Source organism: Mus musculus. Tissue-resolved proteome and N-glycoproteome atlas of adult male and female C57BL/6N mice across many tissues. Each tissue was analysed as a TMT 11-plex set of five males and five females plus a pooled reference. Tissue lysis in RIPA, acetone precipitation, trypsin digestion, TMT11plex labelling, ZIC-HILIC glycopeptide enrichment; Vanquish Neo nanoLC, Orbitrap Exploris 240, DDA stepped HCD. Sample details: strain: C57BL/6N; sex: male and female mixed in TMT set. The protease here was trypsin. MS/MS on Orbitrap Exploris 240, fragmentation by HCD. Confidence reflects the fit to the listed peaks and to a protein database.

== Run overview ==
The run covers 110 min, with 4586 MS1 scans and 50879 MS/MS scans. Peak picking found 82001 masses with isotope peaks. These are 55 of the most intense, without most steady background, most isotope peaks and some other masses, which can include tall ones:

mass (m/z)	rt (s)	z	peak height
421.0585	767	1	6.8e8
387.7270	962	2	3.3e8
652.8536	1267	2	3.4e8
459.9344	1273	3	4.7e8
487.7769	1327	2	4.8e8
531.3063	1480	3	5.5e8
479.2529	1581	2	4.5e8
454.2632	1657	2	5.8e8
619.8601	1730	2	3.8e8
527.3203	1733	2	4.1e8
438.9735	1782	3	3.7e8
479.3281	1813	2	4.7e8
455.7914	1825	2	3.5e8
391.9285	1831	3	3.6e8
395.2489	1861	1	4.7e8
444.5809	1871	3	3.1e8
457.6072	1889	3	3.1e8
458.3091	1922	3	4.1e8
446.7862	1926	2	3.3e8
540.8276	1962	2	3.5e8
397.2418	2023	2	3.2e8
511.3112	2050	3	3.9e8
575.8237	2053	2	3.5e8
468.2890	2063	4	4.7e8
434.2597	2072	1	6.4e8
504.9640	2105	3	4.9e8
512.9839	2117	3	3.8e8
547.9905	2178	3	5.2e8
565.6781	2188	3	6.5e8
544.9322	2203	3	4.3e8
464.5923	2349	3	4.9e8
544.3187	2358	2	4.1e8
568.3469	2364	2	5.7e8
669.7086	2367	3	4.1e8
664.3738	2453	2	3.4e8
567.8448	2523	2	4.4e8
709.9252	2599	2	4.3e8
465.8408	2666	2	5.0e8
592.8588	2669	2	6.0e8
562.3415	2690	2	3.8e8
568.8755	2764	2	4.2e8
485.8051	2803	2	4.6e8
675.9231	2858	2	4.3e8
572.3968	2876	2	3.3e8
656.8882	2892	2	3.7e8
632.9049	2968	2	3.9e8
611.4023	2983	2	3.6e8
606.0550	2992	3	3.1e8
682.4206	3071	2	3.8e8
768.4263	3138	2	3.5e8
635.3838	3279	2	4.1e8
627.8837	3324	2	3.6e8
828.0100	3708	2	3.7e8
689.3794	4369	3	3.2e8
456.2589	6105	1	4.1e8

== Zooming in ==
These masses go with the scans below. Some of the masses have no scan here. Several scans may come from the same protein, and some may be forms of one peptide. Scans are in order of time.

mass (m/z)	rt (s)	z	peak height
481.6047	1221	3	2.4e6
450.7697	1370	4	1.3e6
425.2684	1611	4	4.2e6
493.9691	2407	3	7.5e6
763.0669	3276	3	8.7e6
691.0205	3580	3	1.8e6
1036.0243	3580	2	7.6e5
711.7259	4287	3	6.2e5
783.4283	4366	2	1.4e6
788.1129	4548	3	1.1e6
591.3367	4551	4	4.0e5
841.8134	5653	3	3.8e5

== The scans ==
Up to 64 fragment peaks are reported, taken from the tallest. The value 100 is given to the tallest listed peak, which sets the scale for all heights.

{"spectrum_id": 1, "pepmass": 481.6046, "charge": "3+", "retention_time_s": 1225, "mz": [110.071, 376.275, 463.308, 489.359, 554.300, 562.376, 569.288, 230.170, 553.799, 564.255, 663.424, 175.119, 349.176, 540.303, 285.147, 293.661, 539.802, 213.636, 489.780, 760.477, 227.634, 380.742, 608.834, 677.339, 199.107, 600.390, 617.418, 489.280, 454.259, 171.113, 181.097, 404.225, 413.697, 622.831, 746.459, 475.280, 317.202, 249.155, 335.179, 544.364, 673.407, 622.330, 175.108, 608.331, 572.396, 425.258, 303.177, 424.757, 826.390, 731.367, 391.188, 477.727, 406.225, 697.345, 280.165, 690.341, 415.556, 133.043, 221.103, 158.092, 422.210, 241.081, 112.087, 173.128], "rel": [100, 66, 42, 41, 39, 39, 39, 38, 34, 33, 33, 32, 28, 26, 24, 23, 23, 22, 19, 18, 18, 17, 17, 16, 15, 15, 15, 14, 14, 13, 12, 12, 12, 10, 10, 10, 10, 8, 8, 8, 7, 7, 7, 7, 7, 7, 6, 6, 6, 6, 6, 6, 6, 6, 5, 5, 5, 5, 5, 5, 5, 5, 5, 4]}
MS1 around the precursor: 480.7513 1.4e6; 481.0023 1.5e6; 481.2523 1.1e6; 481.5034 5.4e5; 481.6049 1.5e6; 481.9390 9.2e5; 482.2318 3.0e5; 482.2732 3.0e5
Fragment annotation: y(1) +K(tmt) (376.28); y(2) +L (489.36); y(3) +Q (617.42); y(4) +E (746.46); b(1) +(tmt)-S (317.20); b(2) +H (454.26); b(2)²⁺ (227.63); b(3) +D (569.29); b(3)²⁺ (285.15); b(4) +Q (697.35); b(4)²⁺ (349.18); b(5) +E (826.39); b(5)²⁺ (413.70); b(6)²⁺ +Q (477.73); y(3)-NH3 (600.39); imm(H) (110.07); cleaved tag (230.17)
First choice: (tmt)-SHDQEQLK(tmt) (very high, 99%)

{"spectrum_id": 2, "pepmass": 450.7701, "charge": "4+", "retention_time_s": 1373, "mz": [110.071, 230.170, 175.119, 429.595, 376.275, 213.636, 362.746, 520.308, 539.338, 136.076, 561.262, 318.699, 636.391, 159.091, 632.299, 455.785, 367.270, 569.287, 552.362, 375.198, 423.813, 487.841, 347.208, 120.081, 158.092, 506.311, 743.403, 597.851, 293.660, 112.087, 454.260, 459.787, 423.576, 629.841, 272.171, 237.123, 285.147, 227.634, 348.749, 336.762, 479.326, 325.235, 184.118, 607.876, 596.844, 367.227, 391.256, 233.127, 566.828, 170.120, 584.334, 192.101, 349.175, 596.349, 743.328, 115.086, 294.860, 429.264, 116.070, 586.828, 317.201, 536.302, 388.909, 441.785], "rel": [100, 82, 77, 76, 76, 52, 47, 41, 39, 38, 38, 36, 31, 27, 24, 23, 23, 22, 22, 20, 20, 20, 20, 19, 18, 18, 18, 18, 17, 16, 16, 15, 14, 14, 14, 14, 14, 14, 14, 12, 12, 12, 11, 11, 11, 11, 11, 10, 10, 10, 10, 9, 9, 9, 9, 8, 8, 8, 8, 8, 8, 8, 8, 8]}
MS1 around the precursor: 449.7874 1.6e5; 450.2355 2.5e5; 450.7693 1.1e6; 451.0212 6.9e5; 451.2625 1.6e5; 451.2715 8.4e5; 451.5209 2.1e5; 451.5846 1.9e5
Compared with scan 1, the neutral mass is about 357.26 Da heavier. Shared peaks include scan 1's b(1), b(2), b(2)²⁺, b(3), b(3)²⁺, b(4)²⁺ and y(1).
Fragment annotation: y(1) +K(tmt) (376.28); y(2)²⁺ +K(tmt) (367.27); y(3)²⁺ +L (423.81); y(4)²⁺ +Q (487.84); y(5)²⁺ +E (552.36); b(1) +(tmt)-S (317.20); b(2) +H (454.26); b(2)²⁺ (227.63); b(3) +D (569.29); b(3)²⁺ (285.15); b(4)²⁺ +Q (349.18); y(4)-NH3²⁺ (479.33); y(6)-NH3²⁺ (607.88); imm(H) (110.07); cleaved tag (230.17)
First choice: (tmt)-SHDQEQLK(tmt)K(tmt) (very high, 99%)

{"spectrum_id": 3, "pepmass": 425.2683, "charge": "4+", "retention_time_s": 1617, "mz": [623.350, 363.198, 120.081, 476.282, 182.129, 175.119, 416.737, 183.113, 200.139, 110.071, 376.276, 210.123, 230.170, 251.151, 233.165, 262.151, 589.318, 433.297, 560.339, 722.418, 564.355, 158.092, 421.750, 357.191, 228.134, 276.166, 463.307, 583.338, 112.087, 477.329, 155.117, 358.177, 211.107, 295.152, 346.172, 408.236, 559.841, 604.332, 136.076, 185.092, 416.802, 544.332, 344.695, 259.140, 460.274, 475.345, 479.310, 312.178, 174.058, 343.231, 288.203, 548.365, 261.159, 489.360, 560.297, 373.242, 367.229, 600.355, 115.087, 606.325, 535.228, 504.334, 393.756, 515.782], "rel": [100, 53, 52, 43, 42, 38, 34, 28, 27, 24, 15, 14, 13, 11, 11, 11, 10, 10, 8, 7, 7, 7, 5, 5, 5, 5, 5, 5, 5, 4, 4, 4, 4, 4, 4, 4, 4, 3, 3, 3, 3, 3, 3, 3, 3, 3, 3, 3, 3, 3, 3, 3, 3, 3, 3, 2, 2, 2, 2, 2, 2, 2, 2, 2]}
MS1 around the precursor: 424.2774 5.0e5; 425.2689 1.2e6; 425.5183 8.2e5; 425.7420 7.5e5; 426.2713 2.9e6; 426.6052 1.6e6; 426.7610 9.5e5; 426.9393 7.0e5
Fragment annotation: y(1) +K(tmt) (376.28); y(3)²⁺ +VK(tmt) (416.80); b(3) +(tmt)-EIQ (600.36); b(3)-NH3 (583.34); imm(H) (110.07); cleaved tag (230.17)
First choice: (tmt)-EIQEHVK(tmt)K(tmt) (high, 90%)

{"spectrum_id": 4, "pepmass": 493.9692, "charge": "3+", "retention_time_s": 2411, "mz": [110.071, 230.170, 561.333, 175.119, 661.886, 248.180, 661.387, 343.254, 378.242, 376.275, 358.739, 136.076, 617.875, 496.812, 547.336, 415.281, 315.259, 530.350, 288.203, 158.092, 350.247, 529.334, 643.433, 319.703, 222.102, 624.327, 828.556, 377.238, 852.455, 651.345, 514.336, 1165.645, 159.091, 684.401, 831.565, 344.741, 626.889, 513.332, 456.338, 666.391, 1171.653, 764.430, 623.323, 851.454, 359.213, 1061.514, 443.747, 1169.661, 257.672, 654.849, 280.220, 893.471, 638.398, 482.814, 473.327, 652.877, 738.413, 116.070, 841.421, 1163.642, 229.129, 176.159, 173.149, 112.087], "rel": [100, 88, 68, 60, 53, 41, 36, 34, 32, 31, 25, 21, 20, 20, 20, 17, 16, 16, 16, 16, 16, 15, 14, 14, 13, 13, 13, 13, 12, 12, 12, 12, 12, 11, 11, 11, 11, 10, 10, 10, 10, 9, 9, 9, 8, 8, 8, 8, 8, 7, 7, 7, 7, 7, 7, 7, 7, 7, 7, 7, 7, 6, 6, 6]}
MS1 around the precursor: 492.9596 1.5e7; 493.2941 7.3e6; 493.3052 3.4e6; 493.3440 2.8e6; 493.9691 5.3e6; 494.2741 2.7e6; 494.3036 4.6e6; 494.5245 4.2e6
Fragment annotation: y(1) +R (175.12); y(5) (651.35); y(6) +I (764.43); y(7) +E (893.47); b(2)²⁺ +(tmt)-K(tmt)E (358.74); b(3)²⁺ +I (415.28); b(4)²⁺ +Y (496.81); b(5)²⁺ +E (561.33); b(6)²⁺ +L (617.88); y(1)-NH3 (158.09); y(2)-NH3 (229.13); imm(R-NH3) (112.09); imm(Y) (136.08); cleaved tag (230.17)
First choice: (tmt)-K(tmt)EIYELAR (very high, 99%)

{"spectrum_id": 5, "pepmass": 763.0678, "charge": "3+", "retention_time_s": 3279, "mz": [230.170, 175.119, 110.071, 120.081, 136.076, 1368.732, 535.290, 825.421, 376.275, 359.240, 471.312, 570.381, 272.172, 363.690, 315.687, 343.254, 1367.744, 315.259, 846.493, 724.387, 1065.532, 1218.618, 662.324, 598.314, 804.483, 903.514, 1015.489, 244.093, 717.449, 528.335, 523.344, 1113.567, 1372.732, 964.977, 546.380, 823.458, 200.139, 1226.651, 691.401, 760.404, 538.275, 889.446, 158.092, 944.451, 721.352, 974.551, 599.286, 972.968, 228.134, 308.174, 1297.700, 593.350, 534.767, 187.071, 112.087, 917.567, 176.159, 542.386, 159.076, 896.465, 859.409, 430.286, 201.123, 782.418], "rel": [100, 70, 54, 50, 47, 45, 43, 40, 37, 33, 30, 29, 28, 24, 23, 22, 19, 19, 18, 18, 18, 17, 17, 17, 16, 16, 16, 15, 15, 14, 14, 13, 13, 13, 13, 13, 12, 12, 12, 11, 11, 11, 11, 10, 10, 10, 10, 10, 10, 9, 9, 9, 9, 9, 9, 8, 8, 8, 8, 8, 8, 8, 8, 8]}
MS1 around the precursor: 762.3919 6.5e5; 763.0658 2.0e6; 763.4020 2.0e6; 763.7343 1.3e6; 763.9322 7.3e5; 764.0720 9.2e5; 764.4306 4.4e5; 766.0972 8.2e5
Fragment annotation: y(1) +R (175.12); y(3) +AL (359.24); y(5)²⁺ +RD (315.69); y(9)²⁺ (535.29); y(13)²⁺ (721.35); y(15)²⁺ +FE (859.41); y(17)²⁺ +QV (972.97); b(1) +(tmt)-I (343.25); b(2) +Q (471.31); b(3) +V (570.38); b(4) +F (717.45); b(5) +E (846.49); b(6) +G (903.51); b(7) +A (974.55); b(9) +ED (1218.62); b(15)²⁺ (964.98); y(1)-NH3 (158.09); y(7)-NH3 (825.42); a(1) (315.26); a(3) (542.39); imm(R-NH3) (112.09); imm(F) (120.08); cleaved tag (230.17)
First choice: (tmt)-IQVFEGAEDNLPDRDALR (very high, 99%)

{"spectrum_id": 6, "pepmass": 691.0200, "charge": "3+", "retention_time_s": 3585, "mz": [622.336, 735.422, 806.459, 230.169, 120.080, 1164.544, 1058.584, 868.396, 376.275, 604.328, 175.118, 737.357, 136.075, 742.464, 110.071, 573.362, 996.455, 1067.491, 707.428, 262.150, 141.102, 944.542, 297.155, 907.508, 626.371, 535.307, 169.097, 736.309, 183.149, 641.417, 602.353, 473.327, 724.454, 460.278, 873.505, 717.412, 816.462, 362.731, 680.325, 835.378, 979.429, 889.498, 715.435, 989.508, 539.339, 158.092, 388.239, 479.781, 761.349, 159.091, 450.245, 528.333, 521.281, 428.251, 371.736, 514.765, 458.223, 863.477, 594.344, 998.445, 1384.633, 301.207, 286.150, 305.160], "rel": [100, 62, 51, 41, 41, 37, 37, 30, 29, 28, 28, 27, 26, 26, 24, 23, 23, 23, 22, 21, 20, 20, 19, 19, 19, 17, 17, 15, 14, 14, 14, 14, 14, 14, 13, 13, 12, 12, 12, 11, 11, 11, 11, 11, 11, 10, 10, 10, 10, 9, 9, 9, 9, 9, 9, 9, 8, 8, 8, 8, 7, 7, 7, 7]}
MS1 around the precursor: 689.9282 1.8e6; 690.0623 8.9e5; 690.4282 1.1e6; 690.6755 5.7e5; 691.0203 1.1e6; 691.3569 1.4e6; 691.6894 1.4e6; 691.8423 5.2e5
Fragment annotation: y(1) +R (175.12); y(3) +FQ (450.25); y(4) +A (521.28); y(6) +DT (737.36); y(7) +M (868.40); y(8) +Q (996.46); y(9) +A (1067.49); y(10) +P (1164.54); b(1) +(tmt)-A (301.21); b(2) +S (388.24); b(3) +F (535.31); b(4) +S (622.34); b(5) +L (735.42); b(6) +A (806.46); b(7) +T (907.51); y(1)-NH3 (158.09); y(2)-NH3 (286.15); y(8)-NH3 (979.43); b(4)-H2O (604.33); b(5)-H2O (717.41); b(7)-H2O (889.50); a(4) (594.34); a(5) (707.43); int. PA-CO (141.10); int. PA (169.10); int. PAQ (297.16); imm(F) (120.08); cleaved tag (230.17)
First choice: (tmt)-ASFSLATPAQMDTAFQR (very high, 98%)

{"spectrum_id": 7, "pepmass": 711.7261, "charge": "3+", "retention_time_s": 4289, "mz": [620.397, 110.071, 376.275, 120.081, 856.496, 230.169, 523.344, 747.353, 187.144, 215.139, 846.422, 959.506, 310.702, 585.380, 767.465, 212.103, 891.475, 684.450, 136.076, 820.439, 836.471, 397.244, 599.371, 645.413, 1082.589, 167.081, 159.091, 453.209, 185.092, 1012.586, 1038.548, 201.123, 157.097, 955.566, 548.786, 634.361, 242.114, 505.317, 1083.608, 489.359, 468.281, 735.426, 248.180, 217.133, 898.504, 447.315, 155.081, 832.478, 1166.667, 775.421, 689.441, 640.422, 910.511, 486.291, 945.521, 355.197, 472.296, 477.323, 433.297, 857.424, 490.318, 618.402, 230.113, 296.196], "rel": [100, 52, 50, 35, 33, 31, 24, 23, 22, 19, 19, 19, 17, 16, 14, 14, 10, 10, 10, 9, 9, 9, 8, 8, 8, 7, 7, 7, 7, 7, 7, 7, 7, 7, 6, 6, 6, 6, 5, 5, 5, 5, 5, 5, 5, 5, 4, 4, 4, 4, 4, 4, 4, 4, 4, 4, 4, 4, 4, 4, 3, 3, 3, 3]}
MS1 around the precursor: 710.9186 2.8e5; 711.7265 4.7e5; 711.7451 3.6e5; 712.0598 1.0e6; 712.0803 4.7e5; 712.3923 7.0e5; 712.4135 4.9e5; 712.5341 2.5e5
Fragment annotation: y(1) +K(tmt) (376.28); y(2) +F (523.34); y(3) +P (620.40); y(3)²⁺ (310.70); y(4) +F (767.47); y(5) +M (898.50); y(7) +PS (1082.59); b(2) +TL (215.14); b(6) (599.37); b(4)-H2O (397.24); a(2) (187.14); int. PG (155.08); int. SP-CO (157.10); int. SP-H2O (167.08); int. SP (185.09); int. IS (201.12); int. PN (212.10); int. PGS (242.11); int. PGSPN (453.21); imm(F) (120.08); cleaved tag (230.17)
First choice: TLISLAPGSPNPSMFPFK(tmt) (high, 85%)

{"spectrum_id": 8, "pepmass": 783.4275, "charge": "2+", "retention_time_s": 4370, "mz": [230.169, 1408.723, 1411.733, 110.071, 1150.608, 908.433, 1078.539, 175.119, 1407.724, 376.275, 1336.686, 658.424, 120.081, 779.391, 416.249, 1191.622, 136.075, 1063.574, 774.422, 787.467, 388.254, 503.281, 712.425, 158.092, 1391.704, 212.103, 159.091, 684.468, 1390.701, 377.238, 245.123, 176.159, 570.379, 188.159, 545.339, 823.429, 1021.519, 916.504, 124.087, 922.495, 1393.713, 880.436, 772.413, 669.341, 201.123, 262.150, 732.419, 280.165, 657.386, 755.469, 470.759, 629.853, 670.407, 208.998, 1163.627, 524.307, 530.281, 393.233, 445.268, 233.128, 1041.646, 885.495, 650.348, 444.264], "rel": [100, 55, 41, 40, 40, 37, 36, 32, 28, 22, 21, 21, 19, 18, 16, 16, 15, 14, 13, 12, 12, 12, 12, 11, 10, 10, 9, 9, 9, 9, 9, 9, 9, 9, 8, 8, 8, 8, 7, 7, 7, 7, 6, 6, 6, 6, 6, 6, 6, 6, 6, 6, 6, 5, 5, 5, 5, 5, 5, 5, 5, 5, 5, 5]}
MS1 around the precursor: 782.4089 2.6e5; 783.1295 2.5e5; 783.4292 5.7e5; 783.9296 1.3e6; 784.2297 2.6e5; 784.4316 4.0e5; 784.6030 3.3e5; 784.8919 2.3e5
Fragment annotation: y(1) +R (175.12); y(2) +S (262.15); y(5) +GLL (545.34); y(6) +L (658.42); y(7) +E (787.47); y(8) +E (916.50); y(9) +F (1063.57); y(10) +S (1150.61); b(1) +(tmt)-W (416.25); b(2) +S (503.28); b(3) +F (650.35); b(4) +E (779.39); b(5) +E (908.43); b(6) +L (1021.52); b(7) +G (1078.54); b(8) +L (1191.62); y(1)-NH3 (158.09); y(2)-NH3 (245.12); a(1) (388.25); a(5) (880.44); a(8) (1163.63); precursor-H2O²⁺ (774.42); imm(F) (120.08); imm(W) (159.09); cleaved tag (230.17)
First choice: (tmt)-WSFEELGLLSR (very high, 99%)

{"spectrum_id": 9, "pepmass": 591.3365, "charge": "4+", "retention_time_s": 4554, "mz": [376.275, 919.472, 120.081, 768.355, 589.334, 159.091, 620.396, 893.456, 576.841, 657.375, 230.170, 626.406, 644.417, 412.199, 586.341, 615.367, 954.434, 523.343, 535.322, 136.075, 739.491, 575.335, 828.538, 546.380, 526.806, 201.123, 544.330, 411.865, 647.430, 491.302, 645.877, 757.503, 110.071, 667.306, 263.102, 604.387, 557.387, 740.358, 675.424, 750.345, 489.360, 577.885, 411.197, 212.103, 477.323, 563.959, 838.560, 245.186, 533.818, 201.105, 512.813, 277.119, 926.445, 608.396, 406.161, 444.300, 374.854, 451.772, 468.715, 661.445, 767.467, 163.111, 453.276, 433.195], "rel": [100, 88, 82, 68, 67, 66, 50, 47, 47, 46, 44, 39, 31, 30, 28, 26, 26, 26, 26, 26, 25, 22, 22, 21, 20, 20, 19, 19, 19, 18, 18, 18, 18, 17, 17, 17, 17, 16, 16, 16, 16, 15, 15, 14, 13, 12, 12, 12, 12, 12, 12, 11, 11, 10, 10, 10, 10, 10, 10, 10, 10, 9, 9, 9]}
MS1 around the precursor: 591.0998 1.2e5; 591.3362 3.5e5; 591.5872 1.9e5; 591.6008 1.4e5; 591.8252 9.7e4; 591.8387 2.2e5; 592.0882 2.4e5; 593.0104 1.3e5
Compared with scan 7, this peptide measures about 229.16 Da heavier. The peaks in common include that scan's y(1), y(2), y(3) and y(4). Moved by the same mass: scan 7's b(2) to 444.30, b(6) to 828.54.
Fragment annotation: y(1) +K(tmt) (376.28); y(2) +F (523.34); y(3) +P (620.40); y(4) +F (767.47); b(2) +(tmt)-TL (444.30); b(3) +I (557.39); b(4) +S (644.42); b(5) +L (757.50); b(6) +A (828.54); b(4)-H2O (626.41); b(5)-H2O (739.49); imm(F) (120.08); cleaved tag (230.17)
First choice: (tmt)-TLISLAPGSPNPSMFPFK(tmt) (very high, 99%)

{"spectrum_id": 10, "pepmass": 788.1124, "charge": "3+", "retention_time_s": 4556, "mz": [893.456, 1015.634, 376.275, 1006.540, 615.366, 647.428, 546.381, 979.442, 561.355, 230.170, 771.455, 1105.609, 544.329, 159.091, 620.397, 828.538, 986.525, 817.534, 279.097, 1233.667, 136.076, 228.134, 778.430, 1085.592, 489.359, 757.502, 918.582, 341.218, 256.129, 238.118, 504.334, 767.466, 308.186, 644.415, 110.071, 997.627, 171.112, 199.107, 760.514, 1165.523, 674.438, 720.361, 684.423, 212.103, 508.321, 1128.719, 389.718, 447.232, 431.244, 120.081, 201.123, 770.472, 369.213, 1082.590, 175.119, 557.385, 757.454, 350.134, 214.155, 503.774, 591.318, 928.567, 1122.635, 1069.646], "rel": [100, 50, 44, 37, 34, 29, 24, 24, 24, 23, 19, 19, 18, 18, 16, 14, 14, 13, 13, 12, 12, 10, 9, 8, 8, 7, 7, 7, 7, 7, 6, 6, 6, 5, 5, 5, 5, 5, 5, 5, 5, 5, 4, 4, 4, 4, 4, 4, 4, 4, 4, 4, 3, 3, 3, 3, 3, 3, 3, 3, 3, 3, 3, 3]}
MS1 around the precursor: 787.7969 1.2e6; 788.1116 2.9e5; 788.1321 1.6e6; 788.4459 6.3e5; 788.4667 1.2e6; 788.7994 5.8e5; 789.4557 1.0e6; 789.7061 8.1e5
The same neutral mass as scan 9, in a different charge state and at about the same time. Recurring here: that scan's b(3), b(4), b(5), b(6), y(1), y(3) and y(4).
Fragment annotation: y(1) +K(tmt) (376.28); y(3) +PF (620.40); y(4) +F (767.47); y(7) +PSM (1082.59); b(3) +(tmt)-TLI (557.39); b(4) +S (644.42); b(5) +L (757.50); b(6) +A (828.54); b(9) +PGS (1069.65); imm(F) (120.08); cleaved tag (230.17)
First choice: (tmt)-TLISLAPGSPNPSMFPFK(tmt) (high, 90%)
Probably mixed in: (tmt)-SNLAYDIVQLPTGLTGIK(tmt), 3+, precursor 787.80. Ions: b(2) (431.24); y(2) (489.36); b(3) (544.33); y(3) (546.38); b(4) (615.37); y(4) (647.43); y(5) (760.51); b(5) (778.43); y(6) (817.53); b(6) (893.46); y(7) (918.58); b(7) (1006.54); y(8) (1015.63); b(8) (1105.61); y(9) (1128.72); b(9) (1233.67)

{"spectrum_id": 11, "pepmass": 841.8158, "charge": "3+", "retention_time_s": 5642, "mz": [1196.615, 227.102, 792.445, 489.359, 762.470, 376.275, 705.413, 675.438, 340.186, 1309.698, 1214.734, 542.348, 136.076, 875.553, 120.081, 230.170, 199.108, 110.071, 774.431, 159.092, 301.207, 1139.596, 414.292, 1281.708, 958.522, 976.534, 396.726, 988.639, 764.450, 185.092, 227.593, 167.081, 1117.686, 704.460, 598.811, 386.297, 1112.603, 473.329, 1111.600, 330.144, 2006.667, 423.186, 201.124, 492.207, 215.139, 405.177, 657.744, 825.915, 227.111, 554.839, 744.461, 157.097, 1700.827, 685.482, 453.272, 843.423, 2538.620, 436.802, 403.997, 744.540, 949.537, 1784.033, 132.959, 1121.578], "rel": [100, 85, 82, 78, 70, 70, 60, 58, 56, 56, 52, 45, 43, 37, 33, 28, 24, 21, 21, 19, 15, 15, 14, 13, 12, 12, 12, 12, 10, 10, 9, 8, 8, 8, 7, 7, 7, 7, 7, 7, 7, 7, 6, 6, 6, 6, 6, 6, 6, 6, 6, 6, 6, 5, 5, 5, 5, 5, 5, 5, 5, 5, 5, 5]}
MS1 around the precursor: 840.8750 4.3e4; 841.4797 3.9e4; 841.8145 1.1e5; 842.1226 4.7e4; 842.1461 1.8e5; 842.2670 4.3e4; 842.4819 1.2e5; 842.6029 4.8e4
Fragment annotation: y(1) +K(tmt) (376.28); y(2) +L (489.36); y(3) +W (675.44); y(4) +S (762.47); y(5) +L (875.55); y(6) +L (988.64); y(7) +E (1117.69); y(8) +P (1214.73); b(1) +(tmt)-A (301.21); b(2) +L (414.29); b(3) +Q (542.35); b(4) +Y (705.41); b(5) +S (792.45); b(7) +PS (976.53); b(8) +Y (1139.60); b(9) +G (1196.62); b(10) +I (1309.70); y(4)-H2O (744.46); b(5)-H2O (774.43); b(7)-H2O (958.52); b(8)-H2O (1121.58); a(2) (386.30); a(5) (764.45); a(8) (1111.60); a(10) (1281.71); int. SP-CO (157.10); int. SP-H2O (167.08); int. SP (185.09); int. PE-CO (199.11); int. LS (201.12); int. PE (227.10); int. IPE (340.19); int. PSYG (405.18); int. IPEL (453.27); imm(Y) (136.08); imm(W) (159.09); cleaved tag (230.17); a(8) 13C (1112.60)
First choice: (tmt)-ALQYSPSYGIPELLSWLK(tmt) (very high, 99%)

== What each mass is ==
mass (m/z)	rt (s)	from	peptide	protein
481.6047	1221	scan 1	(tmt)-SHDQEQLK(tmt)	Acsm3
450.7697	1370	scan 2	(tmt)-SHDQEQLK(tmt)K(tmt)	Acsm3
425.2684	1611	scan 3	(tmt)-EIQEHVK(tmt)K(tmt)	Acsm3
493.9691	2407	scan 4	(tmt)-K(tmt)EIYELAR	Aadat
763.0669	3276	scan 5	(tmt)-IQVFEGAEDNLPDRDALR	a variant or close relative of Glyctk
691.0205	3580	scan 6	(tmt)-ASFSLATPAQMDTAFQR	Aadat
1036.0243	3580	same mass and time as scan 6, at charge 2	(tmt)-ASFSLATPAQMDTAFQR	Aadat
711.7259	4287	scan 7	TLISLAPGSPNPSMFPFK(tmt)	Aadat
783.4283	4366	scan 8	(tmt)-WSFEELGLLSR	Acsm3
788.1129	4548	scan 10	(tmt)-TLISLAPGSPNPSMFPFK(tmt)	Aadat
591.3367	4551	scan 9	(tmt)-TLISLAPGSPNPSMFPFK(tmt)	Aadat
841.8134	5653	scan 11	(tmt)-ALQYSPSYGIPELLSWLK(tmt)	Aadat

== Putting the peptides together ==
- Scans 1, 2, 3 and 8: 4 peptides of Acyl-coenzyme A synthetase ACSM3, mitochondrial (Acsm3, Q3UNX5). These scans cover residues 89-99 and 526-542 of its 580 residues.
- Scans 4, 6, 7, 9, 10 and 11: 4 peptides of Kynurenine/alpha-aminoadipate aminotransferase, mitochondrial (Aadat, Q9WVM8). These scans cover residues 32-49, 71-88, 214-221 and 400-416 of its 425 residues.